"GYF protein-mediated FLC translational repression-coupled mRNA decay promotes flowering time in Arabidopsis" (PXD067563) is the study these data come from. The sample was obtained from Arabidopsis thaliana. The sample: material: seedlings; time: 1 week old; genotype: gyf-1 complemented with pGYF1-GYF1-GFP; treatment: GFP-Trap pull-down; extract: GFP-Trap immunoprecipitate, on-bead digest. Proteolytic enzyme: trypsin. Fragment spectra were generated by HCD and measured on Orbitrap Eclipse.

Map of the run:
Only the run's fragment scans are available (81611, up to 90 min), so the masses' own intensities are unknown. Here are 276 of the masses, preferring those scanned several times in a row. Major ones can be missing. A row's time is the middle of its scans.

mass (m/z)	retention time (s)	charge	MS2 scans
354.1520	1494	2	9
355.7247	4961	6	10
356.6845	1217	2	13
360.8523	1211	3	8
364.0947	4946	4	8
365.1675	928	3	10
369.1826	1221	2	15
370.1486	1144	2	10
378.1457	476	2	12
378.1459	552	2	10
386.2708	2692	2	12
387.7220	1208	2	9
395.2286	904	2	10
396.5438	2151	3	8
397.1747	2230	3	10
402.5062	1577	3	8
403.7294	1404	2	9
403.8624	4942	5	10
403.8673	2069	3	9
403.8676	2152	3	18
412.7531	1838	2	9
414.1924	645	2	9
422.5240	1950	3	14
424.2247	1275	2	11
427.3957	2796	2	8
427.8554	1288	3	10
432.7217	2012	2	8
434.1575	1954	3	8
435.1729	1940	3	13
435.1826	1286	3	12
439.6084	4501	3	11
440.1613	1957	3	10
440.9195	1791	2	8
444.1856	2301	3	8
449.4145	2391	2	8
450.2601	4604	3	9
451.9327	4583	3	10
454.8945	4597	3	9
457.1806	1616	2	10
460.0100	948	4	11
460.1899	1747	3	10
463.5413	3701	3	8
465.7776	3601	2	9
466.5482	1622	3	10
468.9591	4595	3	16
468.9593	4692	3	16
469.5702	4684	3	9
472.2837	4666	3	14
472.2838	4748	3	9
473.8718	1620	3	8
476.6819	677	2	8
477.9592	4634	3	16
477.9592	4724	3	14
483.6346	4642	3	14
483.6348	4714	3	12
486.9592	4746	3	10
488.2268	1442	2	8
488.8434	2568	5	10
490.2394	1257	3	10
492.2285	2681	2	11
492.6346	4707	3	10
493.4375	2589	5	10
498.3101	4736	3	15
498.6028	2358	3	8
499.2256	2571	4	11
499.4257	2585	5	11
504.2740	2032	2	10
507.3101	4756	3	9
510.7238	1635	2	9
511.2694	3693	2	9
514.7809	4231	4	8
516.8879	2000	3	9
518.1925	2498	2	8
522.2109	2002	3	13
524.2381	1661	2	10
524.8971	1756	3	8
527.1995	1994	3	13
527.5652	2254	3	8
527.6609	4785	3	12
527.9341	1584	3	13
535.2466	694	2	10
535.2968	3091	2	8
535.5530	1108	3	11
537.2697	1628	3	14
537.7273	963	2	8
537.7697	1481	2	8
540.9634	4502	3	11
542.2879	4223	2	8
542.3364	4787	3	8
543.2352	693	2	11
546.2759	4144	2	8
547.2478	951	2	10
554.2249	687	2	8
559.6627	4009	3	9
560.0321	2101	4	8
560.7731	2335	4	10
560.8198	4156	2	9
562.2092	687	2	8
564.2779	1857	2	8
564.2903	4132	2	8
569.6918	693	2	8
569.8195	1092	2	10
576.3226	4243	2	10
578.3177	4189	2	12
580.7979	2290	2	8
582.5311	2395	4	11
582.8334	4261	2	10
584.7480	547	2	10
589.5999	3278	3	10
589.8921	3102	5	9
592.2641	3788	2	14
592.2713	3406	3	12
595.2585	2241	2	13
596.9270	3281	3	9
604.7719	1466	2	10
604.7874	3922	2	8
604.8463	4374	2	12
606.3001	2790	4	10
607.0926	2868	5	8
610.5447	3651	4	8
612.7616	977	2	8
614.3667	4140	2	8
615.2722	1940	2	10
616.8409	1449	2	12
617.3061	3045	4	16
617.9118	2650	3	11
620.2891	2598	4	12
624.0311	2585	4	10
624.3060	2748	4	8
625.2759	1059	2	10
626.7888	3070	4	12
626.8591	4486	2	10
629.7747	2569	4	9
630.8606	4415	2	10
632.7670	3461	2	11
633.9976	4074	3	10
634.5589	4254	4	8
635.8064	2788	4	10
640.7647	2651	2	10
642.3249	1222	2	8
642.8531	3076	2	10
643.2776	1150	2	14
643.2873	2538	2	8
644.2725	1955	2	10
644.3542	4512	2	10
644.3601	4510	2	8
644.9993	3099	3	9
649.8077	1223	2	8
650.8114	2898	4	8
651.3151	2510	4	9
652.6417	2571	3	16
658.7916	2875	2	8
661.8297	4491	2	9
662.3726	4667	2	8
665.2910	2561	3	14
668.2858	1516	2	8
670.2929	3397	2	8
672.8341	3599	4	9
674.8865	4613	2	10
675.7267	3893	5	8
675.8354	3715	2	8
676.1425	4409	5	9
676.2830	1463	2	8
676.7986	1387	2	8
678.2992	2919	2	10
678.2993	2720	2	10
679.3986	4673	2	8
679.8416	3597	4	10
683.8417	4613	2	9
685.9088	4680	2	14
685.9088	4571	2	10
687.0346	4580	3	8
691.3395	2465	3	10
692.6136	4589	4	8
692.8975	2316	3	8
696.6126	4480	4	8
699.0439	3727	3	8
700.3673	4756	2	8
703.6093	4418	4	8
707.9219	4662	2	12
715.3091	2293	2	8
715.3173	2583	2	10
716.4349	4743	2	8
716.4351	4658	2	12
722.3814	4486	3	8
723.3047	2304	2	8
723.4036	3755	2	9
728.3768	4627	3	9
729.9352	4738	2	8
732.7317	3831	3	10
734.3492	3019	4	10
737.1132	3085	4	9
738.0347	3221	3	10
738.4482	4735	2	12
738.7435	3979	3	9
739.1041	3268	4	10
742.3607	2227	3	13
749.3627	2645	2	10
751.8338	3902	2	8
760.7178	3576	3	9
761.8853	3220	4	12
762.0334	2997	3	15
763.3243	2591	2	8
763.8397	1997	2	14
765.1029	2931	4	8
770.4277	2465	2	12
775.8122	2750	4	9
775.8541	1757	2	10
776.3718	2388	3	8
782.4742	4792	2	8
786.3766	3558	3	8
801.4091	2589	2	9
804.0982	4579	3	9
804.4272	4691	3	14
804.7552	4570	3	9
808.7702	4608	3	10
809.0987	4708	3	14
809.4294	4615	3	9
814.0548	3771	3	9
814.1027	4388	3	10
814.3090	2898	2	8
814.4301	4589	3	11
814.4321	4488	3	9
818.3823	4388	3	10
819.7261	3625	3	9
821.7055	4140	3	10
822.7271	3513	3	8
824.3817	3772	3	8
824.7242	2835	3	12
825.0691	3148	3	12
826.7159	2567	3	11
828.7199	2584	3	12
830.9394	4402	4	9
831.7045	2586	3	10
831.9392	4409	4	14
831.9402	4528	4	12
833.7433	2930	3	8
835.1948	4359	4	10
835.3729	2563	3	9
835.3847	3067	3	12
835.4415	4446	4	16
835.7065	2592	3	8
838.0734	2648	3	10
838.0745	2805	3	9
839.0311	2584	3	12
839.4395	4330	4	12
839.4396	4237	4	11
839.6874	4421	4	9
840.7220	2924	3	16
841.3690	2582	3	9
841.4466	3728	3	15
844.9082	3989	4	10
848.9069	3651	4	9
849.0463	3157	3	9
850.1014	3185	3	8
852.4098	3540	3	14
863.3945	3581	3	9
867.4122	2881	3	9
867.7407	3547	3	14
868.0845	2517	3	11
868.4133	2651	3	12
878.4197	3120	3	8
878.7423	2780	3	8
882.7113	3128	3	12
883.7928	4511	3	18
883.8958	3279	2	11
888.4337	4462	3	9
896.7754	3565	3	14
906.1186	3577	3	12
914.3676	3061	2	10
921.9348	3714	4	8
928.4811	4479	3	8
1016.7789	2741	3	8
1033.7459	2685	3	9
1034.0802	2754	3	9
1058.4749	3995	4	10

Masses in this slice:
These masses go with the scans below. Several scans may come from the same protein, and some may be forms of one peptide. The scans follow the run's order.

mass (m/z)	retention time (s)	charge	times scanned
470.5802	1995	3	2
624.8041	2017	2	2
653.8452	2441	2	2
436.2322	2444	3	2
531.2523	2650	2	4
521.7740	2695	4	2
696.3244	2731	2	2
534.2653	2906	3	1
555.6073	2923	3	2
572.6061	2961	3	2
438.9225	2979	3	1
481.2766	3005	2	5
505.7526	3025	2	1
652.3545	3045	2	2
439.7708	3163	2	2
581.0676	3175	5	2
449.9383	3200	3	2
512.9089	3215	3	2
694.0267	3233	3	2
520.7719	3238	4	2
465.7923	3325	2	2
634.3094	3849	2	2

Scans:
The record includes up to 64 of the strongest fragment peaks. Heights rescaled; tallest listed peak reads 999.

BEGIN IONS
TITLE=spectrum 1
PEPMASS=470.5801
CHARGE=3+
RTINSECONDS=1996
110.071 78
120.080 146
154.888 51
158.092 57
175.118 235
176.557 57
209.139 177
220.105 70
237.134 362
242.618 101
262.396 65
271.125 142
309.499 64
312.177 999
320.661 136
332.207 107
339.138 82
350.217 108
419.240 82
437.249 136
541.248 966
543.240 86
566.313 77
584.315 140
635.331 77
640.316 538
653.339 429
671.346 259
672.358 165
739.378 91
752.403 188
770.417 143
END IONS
Identified fragments: [(175.118, "y1 +R"), (312.177, "y2 +H"), (242.618, "y4^2 +GD"), (541.248, "y5 +G"), (271.125, "y5^2"), (640.316, "y6 +V"), (320.661, "y6^2"), (739.378, "y7 +V"), (237.134, "b2 +HV"), (350.217, "b3 +I"), (437.249, "b4 +S"), (584.315, "b5 +F"), (671.346, "b6 +S"), (770.417, "b7 +V"), (158.092, "y1-NH3"), (332.207, "b3-H2O"), (419.240, "b4-H2O"), (566.313, "b5-H2O"), (653.339, "b6-H2O"), (752.403, "b7-H2O"), (209.139, "a2"), (110.071, "immonium H"), (120.080, "immonium F")]
Plausible peptides:
1. HVISFSVVGGDHR [0.99]

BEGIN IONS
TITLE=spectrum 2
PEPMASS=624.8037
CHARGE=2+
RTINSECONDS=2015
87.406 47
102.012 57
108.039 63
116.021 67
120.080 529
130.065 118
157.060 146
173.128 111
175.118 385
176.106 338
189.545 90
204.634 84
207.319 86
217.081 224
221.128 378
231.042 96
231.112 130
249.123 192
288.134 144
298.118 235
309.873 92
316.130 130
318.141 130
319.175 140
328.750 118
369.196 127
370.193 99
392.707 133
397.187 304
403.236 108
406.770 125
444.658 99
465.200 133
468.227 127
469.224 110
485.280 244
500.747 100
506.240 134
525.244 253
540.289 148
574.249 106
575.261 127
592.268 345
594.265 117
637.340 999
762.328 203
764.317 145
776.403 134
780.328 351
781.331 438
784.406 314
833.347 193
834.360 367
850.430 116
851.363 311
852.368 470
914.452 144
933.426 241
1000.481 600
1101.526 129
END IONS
Identified fragments: [(175.118, "y1 +R"), (403.236, "y3 +VE"), (540.289, "y4 +H"), (637.340, "y5 +P"), (319.175, "y5^2"), (784.406, "y6 +F"), (392.707, "y6^2"), (1000.481, "y8 +SE"), (500.747, "y8^2"), (1101.526, "y9 +T"), (249.123, "b2 +FT"), (465.200, "b4 +SE"), (231.112, "b2-H2O"), (318.141, "b3-H2O"), (594.265, "b5-H2O"), (221.128, "a2"), (120.080, "immonium F")]
Plausible peptides:
1. FTSEFPHVER [0.99]

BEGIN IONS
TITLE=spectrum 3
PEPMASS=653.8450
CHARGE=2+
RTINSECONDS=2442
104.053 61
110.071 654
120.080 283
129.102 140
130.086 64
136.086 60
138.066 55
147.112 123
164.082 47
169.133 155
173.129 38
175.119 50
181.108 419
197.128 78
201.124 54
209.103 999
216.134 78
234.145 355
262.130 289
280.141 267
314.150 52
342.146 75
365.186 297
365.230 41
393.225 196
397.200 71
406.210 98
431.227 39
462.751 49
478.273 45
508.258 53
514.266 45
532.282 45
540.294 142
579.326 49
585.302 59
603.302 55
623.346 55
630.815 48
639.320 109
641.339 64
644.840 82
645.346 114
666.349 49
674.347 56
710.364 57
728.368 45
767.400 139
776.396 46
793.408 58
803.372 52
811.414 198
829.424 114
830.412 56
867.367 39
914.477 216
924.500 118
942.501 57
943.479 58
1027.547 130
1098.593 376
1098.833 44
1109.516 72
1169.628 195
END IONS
Identified fragments: [(147.112, "y1 +K"), (234.145, "y2 +S"), (365.186, "y3 +M"), (478.273, "y4 +I"), (579.326, "y5 +T"), (666.349, "y6 +S"), (767.400, "y7 +T"), (914.477, "y8 +F"), (1027.547, "y9 +L"), (1098.593, "y10 +A"), (1169.628, "y11 +A"), (209.103, "b2 +HA"), (280.141, "b3 +A"), (393.225, "b4 +L"), (540.294, "b5 +F"), (641.339, "b6 +T"), (728.368, "b7 +S"), (829.424, "b8 +T"), (942.501, "b9 +I"), (129.102, "y1-H2O"), (130.086, "y1-NH3"), (216.134, "y2-H2O"), (262.130, "b3-H2O"), (710.364, "b7-H2O"), (811.414, "b8-H2O"), (406.210, "b8-H2O^2"), (924.500, "b9-H2O"), (462.751, "b9-H2O^2"), (181.108, "a2"), (365.230, "a4"), (644.840, "parent-H2O^2"), (104.053, "immonium M"), (110.071, "immonium H"), (120.080, "immonium F"), (645.346, "parent-H2O^2 M+1")]
Plausible peptides:
1. HAALFTSTIMSK [0.99]

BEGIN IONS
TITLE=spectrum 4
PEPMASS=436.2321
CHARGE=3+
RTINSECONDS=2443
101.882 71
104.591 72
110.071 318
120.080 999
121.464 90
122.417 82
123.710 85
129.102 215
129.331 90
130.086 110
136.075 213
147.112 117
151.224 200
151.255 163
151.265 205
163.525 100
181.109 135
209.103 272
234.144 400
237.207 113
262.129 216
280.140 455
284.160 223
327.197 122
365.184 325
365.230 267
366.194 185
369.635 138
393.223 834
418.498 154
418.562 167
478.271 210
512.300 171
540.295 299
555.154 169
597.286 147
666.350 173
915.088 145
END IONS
The same neutral mass as scan 3, at another charge and at about the same time. The peaks in common include that scan's b3, b4, b5, y1, y2, y3, y4 and y6.
Identified fragments: [(147.112, "y1 +K"), (234.144, "y2 +S"), (365.184, "y3 +M"), (478.271, "y4 +I"), (666.350, "y6 +ST"), (209.103, "b2 +HA"), (280.140, "b3 +A"), (393.223, "b4 +L"), (540.295, "b5 +F"), (129.102, "y1-H2O"), (130.086, "y1-NH3"), (262.129, "b3-H2O"), (181.109, "a2"), (365.230, "a4"), (512.300, "a5"), (110.071, "immonium H"), (120.080, "immonium F")]
Plausible peptides:
1. HAALFTSTIMSK [0.99]

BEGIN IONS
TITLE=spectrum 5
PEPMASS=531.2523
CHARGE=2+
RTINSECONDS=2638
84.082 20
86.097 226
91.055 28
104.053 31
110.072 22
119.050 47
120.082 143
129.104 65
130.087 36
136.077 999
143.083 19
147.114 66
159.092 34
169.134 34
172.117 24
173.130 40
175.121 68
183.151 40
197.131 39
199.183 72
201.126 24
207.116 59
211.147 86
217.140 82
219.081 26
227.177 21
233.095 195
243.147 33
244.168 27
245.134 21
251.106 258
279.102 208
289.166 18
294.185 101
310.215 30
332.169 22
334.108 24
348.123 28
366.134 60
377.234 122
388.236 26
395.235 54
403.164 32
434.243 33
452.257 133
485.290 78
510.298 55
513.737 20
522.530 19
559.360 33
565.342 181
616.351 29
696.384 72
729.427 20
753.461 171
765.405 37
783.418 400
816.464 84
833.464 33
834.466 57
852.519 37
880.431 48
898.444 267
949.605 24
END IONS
Identified fragments: [(147.114, "y1 +K"), (294.185, "y2 +F"), (395.235, "y3 +T"), (452.257, "y4 +G"), (565.342, "y5 +L"), (696.384, "y6 +M"), (783.418, "y7 +S"), (898.444, "y8 +D"), (279.102, "b2 +YD"), (366.134, "b3 +S"), (129.104, "y1-H2O"), (130.087, "y1-NH3"), (434.243, "y4-H2O"), (765.405, "y7-H2O"), (880.431, "y8-H2O"), (348.123, "b3-H2O"), (251.106, "a2"), (217.140, "internal-ML-CO"), (219.081, "internal-SM"), (245.134, "internal-ML"), (332.169, "internal-SML"), (84.082, "immonium K-NH3"), (86.097, "immonium L/I"), (104.053, "immonium M"), (120.082, "immonium F"), (136.077, "immonium Y")]
Plausible peptides:
1. YDSMLGTFK [0.99]

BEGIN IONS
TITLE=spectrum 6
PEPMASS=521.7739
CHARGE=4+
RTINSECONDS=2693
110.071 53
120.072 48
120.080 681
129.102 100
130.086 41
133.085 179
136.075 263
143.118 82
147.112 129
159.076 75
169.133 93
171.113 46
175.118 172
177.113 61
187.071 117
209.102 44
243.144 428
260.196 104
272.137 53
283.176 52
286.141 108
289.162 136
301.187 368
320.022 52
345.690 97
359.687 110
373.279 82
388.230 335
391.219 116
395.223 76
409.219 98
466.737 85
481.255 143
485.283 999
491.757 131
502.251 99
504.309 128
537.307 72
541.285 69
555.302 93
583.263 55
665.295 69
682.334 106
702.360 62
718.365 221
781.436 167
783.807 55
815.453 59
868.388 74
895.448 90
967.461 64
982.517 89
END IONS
Identified fragments: [(147.112, "y1 +K"), (301.187, "y3 +PG"), (537.307, "y5 +HV"), (781.436, "y7 +PF"), (391.219, "y7^2"), (982.517, "y9 +SN"), (491.757, "y9^2"), (541.285, "y10^2 +V"), (555.302, "b5"), (718.365, "b6 +Y"), (359.687, "b6^2"), (409.219, "b7^2 +V"), (466.737, "b8^2 +D"), (502.251, "b9^2 +A"), (129.102, "y1-H2O"), (130.086, "y1-NH3"), (283.176, "y3-H2O"), (395.223, "b3-H2O"), (143.118, "internal-AV-CO"), (159.076, "internal-DA-CO"), (171.113, "internal-AV"), (187.071, "internal-DA"), (209.102, "internal-HA"), (286.141, "internal-VDA"), (481.255, "internal-PFHV"), (110.071, "immonium H"), (120.080, "immonium F"), (136.075, "immonium Y")]
Plausible peptides:
1. KFHAAYVDAVSNPFHVPGK [0.99]

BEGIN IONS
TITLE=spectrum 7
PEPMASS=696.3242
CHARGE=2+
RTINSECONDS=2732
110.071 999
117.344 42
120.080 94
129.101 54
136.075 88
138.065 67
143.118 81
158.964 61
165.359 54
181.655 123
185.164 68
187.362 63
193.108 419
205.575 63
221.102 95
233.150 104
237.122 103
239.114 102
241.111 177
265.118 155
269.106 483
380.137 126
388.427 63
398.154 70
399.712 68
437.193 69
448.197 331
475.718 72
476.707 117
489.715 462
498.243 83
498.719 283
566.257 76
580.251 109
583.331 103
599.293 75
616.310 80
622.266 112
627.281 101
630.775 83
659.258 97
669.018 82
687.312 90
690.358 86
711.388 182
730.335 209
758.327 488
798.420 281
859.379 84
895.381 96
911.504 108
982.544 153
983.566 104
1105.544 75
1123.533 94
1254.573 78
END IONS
Identified fragments: [(233.150, "y2 +TL"), (1123.533, "y10"), (1254.573, "y11 +M"), (269.106, "b2 +HM"), (398.154, "b3 +E"), (659.258, "b6 +GFG"), (758.327, "b7 +V"), (895.381, "b8 +H"), (448.197, "b8^2"), (498.719, "b9^2 +T"), (580.251, "b10^2 +Y"), (630.775, "b11^2 +T"), (616.310, "y5-H2O"), (380.137, "b3-H2O"), (489.715, "b9-H2O^2"), (241.111, "a2"), (730.335, "a7"), (687.312, "parent-H2O^2"), (221.102, "internal-HT-H2O"), (237.122, "internal-TY-CO"), (239.114, "internal-HT"), (265.118, "internal-TY"), (110.071, "immonium H"), (120.080, "immonium F"), (136.075, "immonium Y")]
Plausible peptides:
1. HMEGFGVHTYTL [0.99]

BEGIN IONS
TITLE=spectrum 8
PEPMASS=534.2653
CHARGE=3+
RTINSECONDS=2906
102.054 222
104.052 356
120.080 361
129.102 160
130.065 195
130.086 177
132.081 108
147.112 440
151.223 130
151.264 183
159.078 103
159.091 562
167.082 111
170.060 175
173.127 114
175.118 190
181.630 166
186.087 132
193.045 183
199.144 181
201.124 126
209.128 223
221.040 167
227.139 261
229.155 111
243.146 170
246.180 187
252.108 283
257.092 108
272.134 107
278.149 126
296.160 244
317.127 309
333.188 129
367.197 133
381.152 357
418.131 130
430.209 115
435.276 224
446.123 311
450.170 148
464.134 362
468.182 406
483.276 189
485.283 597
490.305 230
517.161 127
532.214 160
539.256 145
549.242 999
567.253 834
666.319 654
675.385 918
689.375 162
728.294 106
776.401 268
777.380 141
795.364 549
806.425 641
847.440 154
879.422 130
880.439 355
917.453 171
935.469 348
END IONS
Identified fragments: [(147.112, "y1 +K"), (246.180, "y2 +V"), (490.305, "y4 +ML"), (675.385, "y6 +GQ"), (806.425, "y7 +M"), (935.469, "y8 +E"), (252.108, "b2 +NH"), (381.152, "b3 +E"), (468.182, "b4 +S"), (567.253, "b5 +V"), (666.319, "b6 +V"), (795.364, "b7 +E"), (129.102, "y1-H2O"), (130.086, "y1-NH3"), (229.155, "y2-NH3"), (917.453, "y8-H2O"), (450.170, "b4-H2O"), (549.242, "b5-H2O"), (539.256, "a5"), (186.087, "internal-GQ"), (199.144, "internal-VV"), (317.127, "internal-MGQ"), (430.209, "internal-GQML"), (102.054, "immonium E"), (104.052, "immonium M")]
Plausible peptides:
1. NHESVVEMGQMLVK [0.99]

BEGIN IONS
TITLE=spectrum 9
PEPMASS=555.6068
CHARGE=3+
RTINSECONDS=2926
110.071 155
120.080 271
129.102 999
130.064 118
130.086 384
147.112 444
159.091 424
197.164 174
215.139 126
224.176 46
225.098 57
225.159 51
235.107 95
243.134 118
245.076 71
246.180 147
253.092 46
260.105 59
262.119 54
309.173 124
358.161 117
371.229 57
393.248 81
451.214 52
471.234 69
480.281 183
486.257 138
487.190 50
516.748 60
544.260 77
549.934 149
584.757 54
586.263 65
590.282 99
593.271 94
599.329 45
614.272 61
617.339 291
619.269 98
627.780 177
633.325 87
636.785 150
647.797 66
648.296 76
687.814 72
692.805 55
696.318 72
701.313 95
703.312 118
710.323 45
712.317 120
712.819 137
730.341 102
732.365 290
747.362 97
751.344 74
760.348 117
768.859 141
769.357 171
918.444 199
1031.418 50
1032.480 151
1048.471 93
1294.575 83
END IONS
Identified fragments: [(147.112, "y1 +K"), (246.180, "y2 +V"), (393.248, "y3 +F"), (480.281, "y4 +S"), (617.339, "y5 +H"), (309.173, "y5^2"), (732.365, "y6 +D"), (918.444, "y7 +W"), (1032.480, "y8 +N"), (516.748, "y8^2"), (590.282, "y9^2 +F"), (1294.575, "y10 +D"), (647.797, "y10^2"), (712.317, "y11^2 +E"), (768.859, "y12^2 +L"), (371.229, "b3 +KLE"), (486.257, "b4 +D"), (633.325, "b5 +F"), (747.362, "b6 +N"), (1048.471, "b8 +WD"), (593.271, "b9^2 +H"), (636.785, "b10^2 +S"), (710.323, "b11^2 +F"), (129.102, "y1-H2O"), (130.086, "y1-NH3"), (599.329, "y5-H2O"), (451.214, "y7-NH3^2"), (703.312, "y11-H2O^2"), (760.348, "y12-NH3^2"), (224.176, "b2-H2O"), (225.159, "b2-NH3"), (730.341, "b6-NH3"), (584.757, "b9-NH3^2"), (627.780, "b10-H2O^2"), (701.313, "b11-H2O^2"), (751.344, "b12-NH3^2"), (549.934, "parent-NH3^3"), (215.139, "internal-LE-CO"), (225.098, "internal-HS"), (235.107, "internal-SF"), (243.134, "internal-LE"), (245.076, "internal-ED"), (253.092, "internal-DH"), (262.119, "internal-FN"), (358.161, "internal-LED"), (471.234, "internal-HSFV"), (487.190, "internal-DHSF"), (110.071, "immonium H"), (120.080, "immonium F"), (159.091, "immonium W"), (648.296, "y10^2 M+1"), (712.819, "y11^2 M+1"), (769.357, "y12^2 M+1")]
Plausible peptides:
1. KLEDFNWDHSFVK [0.99]

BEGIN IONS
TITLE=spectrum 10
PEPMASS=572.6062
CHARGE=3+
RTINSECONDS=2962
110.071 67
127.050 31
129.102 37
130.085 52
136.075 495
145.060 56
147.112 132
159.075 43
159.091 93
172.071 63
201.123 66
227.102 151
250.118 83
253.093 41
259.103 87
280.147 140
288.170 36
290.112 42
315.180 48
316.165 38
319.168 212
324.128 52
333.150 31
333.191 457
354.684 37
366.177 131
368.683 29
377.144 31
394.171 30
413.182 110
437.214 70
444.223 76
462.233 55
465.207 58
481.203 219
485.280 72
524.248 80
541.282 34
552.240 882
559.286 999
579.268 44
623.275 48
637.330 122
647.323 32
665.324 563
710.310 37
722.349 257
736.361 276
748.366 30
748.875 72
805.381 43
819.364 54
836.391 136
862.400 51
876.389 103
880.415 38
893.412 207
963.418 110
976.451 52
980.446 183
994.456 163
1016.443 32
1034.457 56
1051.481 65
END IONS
Identified fragments: [(147.112, "y1 +K"), (333.191, "y2 +W"), (462.233, "y3 +E"), (559.286, "y4 +P"), (280.147, "y4^2"), (722.349, "y5 +Y"), (836.391, "y6 +N"), (893.412, "y7 +G"), (980.446, "y8 +S"), (1051.481, "y9 +A"), (366.177, "b3 +DLH"), (481.203, "b4 +D"), (552.240, "b5 +A"), (665.324, "b6 +I"), (736.361, "b7 +A"), (368.683, "b7^2"), (880.415, "b9 +SG"), (994.456, "b10 +N"), (579.268, "b11^2 +Y"), (129.102, "y1-H2O"), (130.085, "y1-NH3"), (315.180, "y2-H2O"), (316.165, "y2-NH3"), (444.223, "y3-H2O"), (819.364, "y6-NH3"), (876.389, "y7-NH3"), (963.418, "y8-NH3"), (1034.457, "y9-NH3"), (805.381, "b8-H2O"), (862.400, "b9-H2O"), (976.451, "b10-H2O"), (201.123, "a2"), (524.248, "a5"), (637.330, "a6"), (127.050, "internal-SG-H2O"), (145.060, "internal-SG"), (159.075, "internal-AS"), (172.071, "internal-GN"), (227.102, "internal-PE"), (253.093, "internal-HD"), (259.103, "internal-SGN"), (324.128, "internal-HDA"), (413.182, "internal-PEW"), (437.214, "internal-LHDA"), (110.071, "immonium H"), (136.075, "immonium Y"), (159.091, "immonium W")]
Plausible peptides:
1. DLHDAIASGNYPEWK [0.99]

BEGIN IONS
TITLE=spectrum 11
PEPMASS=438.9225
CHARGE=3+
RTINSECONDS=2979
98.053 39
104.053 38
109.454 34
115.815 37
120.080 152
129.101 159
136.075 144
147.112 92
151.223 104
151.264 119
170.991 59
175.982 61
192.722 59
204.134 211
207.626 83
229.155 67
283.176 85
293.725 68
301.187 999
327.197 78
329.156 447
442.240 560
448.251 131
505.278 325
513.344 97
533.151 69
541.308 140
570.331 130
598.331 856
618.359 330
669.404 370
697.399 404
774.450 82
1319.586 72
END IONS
Identified fragments: [(147.112, "y1 +K"), (204.134, "y2 +G"), (301.187, "y3 +P"), (448.251, "y4 +F"), (505.278, "y5 +G"), (618.359, "y6 +I"), (774.450, "y8 +GV"), (329.156, "b3 +RGD"), (442.240, "b4 +I"), (541.308, "b5 +V"), (598.331, "b6 +G"), (697.399, "b7 +V"), (129.101, "y1-H2O"), (283.176, "y3-H2O"), (570.331, "a6"), (669.404, "a7"), (120.080, "immonium F")]
Plausible peptides:
1. RGDIVGVIGFPGK [0.99]

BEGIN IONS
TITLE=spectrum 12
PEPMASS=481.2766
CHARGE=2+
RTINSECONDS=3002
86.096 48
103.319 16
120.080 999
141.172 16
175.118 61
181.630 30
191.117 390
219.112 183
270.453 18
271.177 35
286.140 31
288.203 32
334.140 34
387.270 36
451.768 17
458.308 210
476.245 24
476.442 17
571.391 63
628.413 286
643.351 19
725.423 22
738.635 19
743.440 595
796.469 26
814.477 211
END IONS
Identified fragments: [(175.118, "y1 +R"), (288.203, "y2 +L"), (387.270, "y3 +V"), (458.308, "y4 +A"), (571.391, "y5 +L"), (628.413, "y6 +G"), (743.440, "y7 +D"), (814.477, "y8 +A"), (219.112, "b2 +FA"), (334.140, "b3 +D"), (271.177, "y2-NH3"), (725.423, "y7-H2O"), (796.469, "y8-H2O"), (191.117, "a2"), (286.140, "internal-DGL"), (86.096, "immonium L/I"), (120.080, "immonium F")]
Plausible peptides:
1. FADGLAVLR [0.99]

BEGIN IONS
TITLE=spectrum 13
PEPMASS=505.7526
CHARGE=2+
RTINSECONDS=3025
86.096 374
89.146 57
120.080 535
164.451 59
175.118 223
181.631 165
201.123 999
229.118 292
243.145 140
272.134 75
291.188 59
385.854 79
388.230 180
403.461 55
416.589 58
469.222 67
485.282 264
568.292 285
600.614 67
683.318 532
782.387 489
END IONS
Identified fragments: [(175.118, "y1 +R"), (469.222, "y3 +MY"), (568.292, "y4 +V"), (683.318, "y5 +D"), (782.387, "y6 +V"), (229.118, "b2 +DL"), (201.123, "a2"), (86.096, "immonium L/I")]
Plausible peptides:
1. DLVDVMYR [0.99]

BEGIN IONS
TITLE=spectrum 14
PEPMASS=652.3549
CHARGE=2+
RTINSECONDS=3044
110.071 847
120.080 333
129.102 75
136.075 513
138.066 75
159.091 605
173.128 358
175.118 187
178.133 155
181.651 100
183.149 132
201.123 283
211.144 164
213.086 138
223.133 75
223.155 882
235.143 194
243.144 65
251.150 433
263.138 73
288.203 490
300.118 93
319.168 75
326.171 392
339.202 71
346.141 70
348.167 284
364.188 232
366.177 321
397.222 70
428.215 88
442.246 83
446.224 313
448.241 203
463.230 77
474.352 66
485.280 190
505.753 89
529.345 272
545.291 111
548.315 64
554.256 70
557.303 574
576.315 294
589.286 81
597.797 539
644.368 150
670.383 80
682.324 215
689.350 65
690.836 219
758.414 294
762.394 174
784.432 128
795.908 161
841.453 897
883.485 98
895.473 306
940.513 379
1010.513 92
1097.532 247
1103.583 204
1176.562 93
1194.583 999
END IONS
Identified fragments: [(175.118, "y1 +R"), (288.203, "y2 +I"), (557.303, "y5 +PGD"), (670.383, "y6 +L"), (784.432, "y7 +N"), (841.453, "y8 +G"), (940.513, "y9 +V"), (1103.583, "y10 +Y"), (201.123, "b2 +SI"), (364.188, "b3 +Y"), (442.246, "y4-H2O"), (173.128, "a2"), (136.075, "immonium Y")]
Plausible peptides:
1. SIYVGNLPGDIR [0.85]

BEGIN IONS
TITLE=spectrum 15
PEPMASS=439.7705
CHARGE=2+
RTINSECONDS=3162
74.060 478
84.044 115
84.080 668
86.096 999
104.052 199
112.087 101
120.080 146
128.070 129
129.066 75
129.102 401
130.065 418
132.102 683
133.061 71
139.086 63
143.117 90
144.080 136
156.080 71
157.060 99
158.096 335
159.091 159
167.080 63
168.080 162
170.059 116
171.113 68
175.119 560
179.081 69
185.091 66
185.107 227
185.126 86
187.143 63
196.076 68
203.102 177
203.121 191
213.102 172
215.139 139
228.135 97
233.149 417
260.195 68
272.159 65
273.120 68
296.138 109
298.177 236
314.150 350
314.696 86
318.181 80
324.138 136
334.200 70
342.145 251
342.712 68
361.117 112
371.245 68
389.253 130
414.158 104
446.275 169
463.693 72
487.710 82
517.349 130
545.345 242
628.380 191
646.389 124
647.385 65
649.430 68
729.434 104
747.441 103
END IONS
Identified fragments: [(132.102, "y1 +L"), (233.149, "y2 +T"), (334.200, "y3 +T"), (389.253, "b3 +KLF"), (446.275, "b4 +G"), (545.345, "b5 +V"), (646.389, "b6 +T"), (747.441, "b7 +T"), (215.139, "y2-H2O"), (371.245, "b3-H2O"), (628.380, "b6-H2O"), (314.696, "b6-H2O^2"), (729.434, "b7-H2O"), (517.349, "a5"), (318.181, "internal-LFG"), (74.060, "immonium T"), (84.080, "immonium K-NH3"), (86.096, "immonium L/I"), (120.080, "immonium F")]
Plausible peptides:
1. KLFGVTTL [0.98]

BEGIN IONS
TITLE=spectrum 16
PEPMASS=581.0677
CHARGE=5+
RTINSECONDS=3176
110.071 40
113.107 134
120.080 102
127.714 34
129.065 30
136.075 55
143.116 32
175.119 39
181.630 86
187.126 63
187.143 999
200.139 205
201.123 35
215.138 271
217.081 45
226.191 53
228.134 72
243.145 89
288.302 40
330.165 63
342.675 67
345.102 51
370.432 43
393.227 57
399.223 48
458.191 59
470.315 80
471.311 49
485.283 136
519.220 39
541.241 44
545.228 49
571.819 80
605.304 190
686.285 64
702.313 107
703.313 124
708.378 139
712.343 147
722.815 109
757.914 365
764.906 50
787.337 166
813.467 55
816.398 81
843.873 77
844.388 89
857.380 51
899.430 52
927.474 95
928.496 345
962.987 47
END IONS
Identified fragments: [(175.119, "y1 +R"), (393.227, "y3 +FA"), (605.304, "y5 +PD"), (857.380, "y7 +HD"), (541.241, "y9^2 +SH"), (722.815, "y12^2 +SEF"), (787.337, "y13^2 +E"), (843.873, "y14^2 +I"), (201.123, "b2 +IS"), (712.343, "b6"), (702.313, "y6-H2O"), (703.313, "y6-NH3"), (330.165, "internal-SEI"), (110.071, "immonium H"), (120.080, "immonium F"), (136.075, "immonium Y")]
Plausible peptides:
1. ISHPNYISSSEIESEFSHHDPDFAR [0.90]

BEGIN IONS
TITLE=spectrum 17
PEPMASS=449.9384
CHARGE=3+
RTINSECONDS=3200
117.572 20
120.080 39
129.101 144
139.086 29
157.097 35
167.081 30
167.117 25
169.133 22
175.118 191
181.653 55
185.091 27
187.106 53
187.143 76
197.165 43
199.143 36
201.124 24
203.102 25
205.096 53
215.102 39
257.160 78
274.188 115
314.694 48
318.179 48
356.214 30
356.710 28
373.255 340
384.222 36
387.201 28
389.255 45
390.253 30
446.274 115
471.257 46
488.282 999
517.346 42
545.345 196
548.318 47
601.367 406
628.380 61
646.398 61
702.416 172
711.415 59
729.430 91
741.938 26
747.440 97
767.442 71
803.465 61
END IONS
Relative to scan 15, this peptide measures about 469.27 Da heavier. The peaks in common include that scan's b3, b4, b5, b6 and b7. Shifted by that mass: scan 15's y1 to 601.367 (y5 here), y2 to 702.416 (y6 here), y3 to 803.465 (y7 here).
Identified fragments: [(175.118, "y1 +R"), (274.188, "y2 +V"), (373.255, "y3 +V"), (488.282, "y4 +D"), (601.367, "y5 +L"), (702.416, "y6 +T"), (803.465, "y7 +T"), (389.255, "b3 +KLF"), (446.274, "b4 +G"), (545.345, "b5 +V"), (646.398, "b6 +T"), (747.440, "b7 +T"), (257.160, "y2-NH3"), (471.257, "y4-NH3"), (628.380, "b6-H2O"), (314.694, "b6-H2O^2"), (729.430, "b7-H2O"), (517.346, "a5"), (129.101, "internal-GV-CO"), (157.097, "internal-GV"), (185.091, "internal-TT-H2O"), (187.106, "internal-DV-CO"), (199.143, "internal-VV"), (201.124, "internal-VT"), (203.102, "internal-TT"), (205.096, "internal-FG"), (215.102, "internal-DV"), (318.179, "internal-LFG"), (120.080, "immonium F")]
Plausible peptides:
1. KLFGVTTLDVVR [0.99]

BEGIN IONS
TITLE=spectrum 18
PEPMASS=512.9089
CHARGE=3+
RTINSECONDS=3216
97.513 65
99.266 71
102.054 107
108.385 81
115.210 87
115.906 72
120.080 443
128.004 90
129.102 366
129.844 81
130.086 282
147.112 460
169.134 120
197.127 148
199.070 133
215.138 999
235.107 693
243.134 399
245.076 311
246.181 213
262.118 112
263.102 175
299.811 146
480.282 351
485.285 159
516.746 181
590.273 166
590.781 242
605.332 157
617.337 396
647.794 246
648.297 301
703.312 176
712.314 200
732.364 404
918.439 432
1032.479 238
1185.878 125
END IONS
Compared with scan 9, this peptide measures about 128.09 Da lighter. The peaks in common include that scan's y5, y6, y7, y8, y8^2, y9^2, y10^2 and y11^2. Moved by the same mass: scan 9's b3 to 243.134 (b2 here).
Identified fragments: [(147.112, "y1 +K"), (246.181, "y2 +V"), (197.127, "y3^2 +F"), (480.282, "y4 +S"), (617.337, "y5 +H"), (732.364, "y6 +D"), (918.439, "y7 +W"), (1032.479, "y8 +N"), (516.746, "y8^2"), (590.273, "y9^2 +F"), (647.794, "y10^2 +D"), (712.314, "y11^2 +E"), (243.134, "b2 +LE"), (129.102, "y1-H2O"), (130.086, "y1-NH3"), (703.312, "y11-H2O^2"), (215.138, "a2"), (235.107, "internal-SF"), (245.076, "internal-ED"), (262.118, "internal-FN"), (263.102, "internal-DF"), (102.054, "immonium E"), (120.080, "immonium F"), (648.297, "y10^2 M+1")]
Plausible peptides:
1. LEDFNWDHSFVK [0.99]

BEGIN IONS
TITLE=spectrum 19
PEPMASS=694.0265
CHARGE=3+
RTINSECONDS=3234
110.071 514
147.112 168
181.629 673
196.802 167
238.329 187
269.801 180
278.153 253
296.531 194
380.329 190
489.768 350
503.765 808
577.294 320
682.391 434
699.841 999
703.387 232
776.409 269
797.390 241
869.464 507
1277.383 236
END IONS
Identified fragments: [(147.112, "y1 +K"), (278.153, "y2 +M"), (682.391, "y6"), (869.464, "b8"), (503.765, "b9^2 +H"), (577.294, "b10^2 +F"), (699.841, "b12^2 +MN"), (110.071, "immonium H")]
Plausible peptides:
1. RPSQVIGMHFMNPPPIMK [0.90]

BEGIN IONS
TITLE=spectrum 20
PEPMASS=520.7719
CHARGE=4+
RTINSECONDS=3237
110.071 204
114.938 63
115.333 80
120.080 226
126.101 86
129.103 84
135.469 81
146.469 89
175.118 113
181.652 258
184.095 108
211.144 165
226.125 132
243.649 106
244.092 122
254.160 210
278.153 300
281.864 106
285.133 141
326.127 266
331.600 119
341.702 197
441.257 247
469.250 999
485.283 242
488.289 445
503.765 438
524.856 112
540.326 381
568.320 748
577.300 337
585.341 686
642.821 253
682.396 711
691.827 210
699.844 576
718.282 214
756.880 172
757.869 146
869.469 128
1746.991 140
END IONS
Same neutral mass as scan 19, in a different charge state and at about the same time. Recurring here: scan 19's b8, b9^2, b10^2, b12^2, y2 and y6.
Identified fragments: [(278.153, "y2 +MK"), (488.289, "y4 +PI"), (585.341, "y5 +P"), (682.396, "y6 +P"), (341.702, "y6^2"), (756.880, "y13^2"), (254.160, "b2 +RP"), (469.250, "b4 +SQ"), (568.320, "b5 +V"), (869.469, "b8 +IGM"), (503.765, "b9^2 +H"), (577.300, "b10^2 +F"), (642.821, "b11^2 +M"), (699.844, "b12^2 +N"), (129.103, "y1-H2O"), (691.827, "y12-NH3^2"), (226.125, "b4-H2O^2"), (441.257, "a4"), (540.326, "a5"), (211.144, "internal-PI"), (285.133, "internal-HF"), (326.127, "internal-GMH"), (110.071, "immonium H"), (120.080, "immonium F")]
Plausible peptides:
1. RPSQVIGMHFMNPPPIMK [0.99]

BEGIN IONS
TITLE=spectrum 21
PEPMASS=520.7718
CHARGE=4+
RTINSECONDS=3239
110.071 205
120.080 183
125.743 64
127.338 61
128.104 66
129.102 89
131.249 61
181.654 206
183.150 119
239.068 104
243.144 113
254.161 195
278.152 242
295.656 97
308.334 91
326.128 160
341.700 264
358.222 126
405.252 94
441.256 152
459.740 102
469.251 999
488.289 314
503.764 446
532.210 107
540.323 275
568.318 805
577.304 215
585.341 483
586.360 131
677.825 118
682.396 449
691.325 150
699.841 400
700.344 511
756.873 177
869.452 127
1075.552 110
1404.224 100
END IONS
The same precursor as scan 20 and at about the same time. The peaks in common include scan 20's b10^2, b12^2, y2, y4, y5, y6, y6^2 and y13^2.
Identified fragments: [(278.152, "y2 +MK"), (488.289, "y4 +PI"), (585.341, "y5 +P"), (682.396, "y6 +P"), (341.700, "y6^2"), (700.344, "y12^2"), (756.873, "y13^2 +I"), (254.161, "b2 +RP"), (469.251, "b4 +SQ"), (568.318, "b5 +V"), (869.452, "b8 +IGM"), (503.764, "b9^2 +H"), (577.304, "b10^2 +F"), (699.841, "b12^2 +MN"), (129.102, "y1-H2O"), (691.325, "b12-NH3^2"), (441.256, "a4"), (540.323, "a5"), (326.128, "internal-GMH"), (405.252, "internal-PPPI"), (110.071, "immonium H"), (120.080, "immonium F")]
Plausible peptides:
1. RPSQVIGMHFMNPPPIMK [0.99]

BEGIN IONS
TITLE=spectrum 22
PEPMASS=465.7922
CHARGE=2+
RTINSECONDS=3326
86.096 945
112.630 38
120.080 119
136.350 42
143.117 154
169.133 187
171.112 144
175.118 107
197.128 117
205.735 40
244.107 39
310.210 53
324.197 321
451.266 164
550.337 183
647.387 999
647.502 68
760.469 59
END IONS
Identified fragments: [(175.118, "y1 +R"), (451.266, "y3 +IY"), (550.337, "y4 +V"), (647.387, "y5 +P"), (324.197, "y5^2"), (760.469, "y6 +I"), (171.112, "b2 +GL"), (143.117, "a2"), (169.133, "internal-PV-CO"), (197.128, "internal-PV"), (310.210, "internal-IPV"), (86.096, "immonium L/I")]
Plausible peptides:
1. GLIPVIYR [0.99]

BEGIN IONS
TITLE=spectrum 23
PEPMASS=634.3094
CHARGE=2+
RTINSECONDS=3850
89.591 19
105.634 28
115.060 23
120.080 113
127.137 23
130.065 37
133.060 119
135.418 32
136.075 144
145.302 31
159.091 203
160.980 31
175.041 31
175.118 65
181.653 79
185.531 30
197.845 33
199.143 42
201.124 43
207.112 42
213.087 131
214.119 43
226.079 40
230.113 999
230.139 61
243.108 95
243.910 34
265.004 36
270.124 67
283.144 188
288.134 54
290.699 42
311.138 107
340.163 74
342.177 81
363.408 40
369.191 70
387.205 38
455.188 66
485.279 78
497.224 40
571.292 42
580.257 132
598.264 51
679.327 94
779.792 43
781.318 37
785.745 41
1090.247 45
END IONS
Identified fragments: [(133.060, "y1 +N"), (230.113, "y2 +P"), (311.138, "b2 +YF"), (598.264, "b4 +WT"), (213.087, "y2-NH3"), (340.163, "y3-H2O"), (455.188, "y4-NH3"), (580.257, "b4-H2O"), (679.327, "b5-H2O"), (283.144, "a2"), (199.143, "internal-VV"), (201.124, "internal-TV"), (214.119, "internal-VN"), (243.108, "internal-NQ"), (270.124, "internal-WT-H2O"), (288.134, "internal-WT"), (342.177, "internal-VNQ"), (120.080, "immonium F"), (136.075, "immonium Y"), (159.091, "immonium W")]
Plausible peptides:
1. YFWTVVNQPN [0.99]

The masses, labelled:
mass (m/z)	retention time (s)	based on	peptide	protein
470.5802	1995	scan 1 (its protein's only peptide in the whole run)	HVISFSVVGGDHR	PYL4 (or a close relative) (rests on one peptide)
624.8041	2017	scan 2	FTSEFPHVER	At1g09640
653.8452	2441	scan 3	HAALFTSTIMSK	THI1
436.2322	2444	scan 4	HAALFTSTIMSK	THI1
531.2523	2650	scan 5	YDSMLGTFK	GAPB
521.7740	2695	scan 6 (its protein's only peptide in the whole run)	KFHAAYVDAVSNPFHVPGK	Trafficking protein particle complex subunit 2-like protein (A0A178VLL4) (rests on one peptide)
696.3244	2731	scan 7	HMEGFGVHTYTL	CAT3
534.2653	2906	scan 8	NHESVVEMGQMLVK	CpNIFS3
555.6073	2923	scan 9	KLEDFNWDHSFVK	Selenoprotein O (A0A178U9F5)
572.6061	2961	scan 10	DLHDAIASGNYPEWK	CAT3
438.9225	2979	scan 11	RGDIVGVIGFPGK	At3g11710
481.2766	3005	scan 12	FADGLAVLR	Selenoprotein O (A0A178U9F5)
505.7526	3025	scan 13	DLVDVMYR	PGMP
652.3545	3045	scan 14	SIYVGNLPGDIR	-
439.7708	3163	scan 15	KLFGVTTL	At3g47520 (or a close relative)
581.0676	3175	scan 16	ISHPNYISSSEIESEFSHHDPDFAR	CpNIFS3
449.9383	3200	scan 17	KLFGVTTLDVVR	At3g47520 (or a close relative)
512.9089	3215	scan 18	LEDFNWDHSFVK	Selenoprotein O (A0A178U9F5)
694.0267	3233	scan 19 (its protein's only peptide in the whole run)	RPSQVIGMHFMNPPPIMK	3-hydroxyacyl-CoA dehydrogenase family protein (Q9LDF5) (rests on one peptide)
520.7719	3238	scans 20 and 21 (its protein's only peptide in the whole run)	RPSQVIGMHFMNPPPIMK	3-hydroxyacyl-CoA dehydrogenase family protein (Q9LDF5) (rests on one peptide)
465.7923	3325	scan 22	GLIPVIYR	EXPB3
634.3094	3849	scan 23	YFWTVVNQPN	At1g09640

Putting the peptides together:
- Scans 2 and 23: 2 peptides of Probable elongation factor 1-gamma 1 (At1g09640, O04487). These scans cover residues 179-198 of its 414 residues.
- Scans 7 and 10: 2 peptides of Catalase-3 (CAT3, Q42547). These scans cover residues 201-212 and 254-268 of its 492 residues.
- Scans 8 and 16: 2 peptides of Probable L-cysteine desulfhydrase, chloroplastic (CpNIFS3, Q3E6S9). These scans cover residues 49-73 and 360-373 of its 475 residues.
- Scans 9, 12 and 18: 3 peptides of Selenoprotein O (AXX17_At5g12450, A0A178U9F5). These scans cover residues 91-103 and 226-234 of its 633 residues.
- Scans 15 and 17: 2 peptides of Malate dehydrogenase, chloroplastic (At3g47520, Q9SN86). These scans cover residues 223-234 of its 403 residues. Each could also come from a close relative.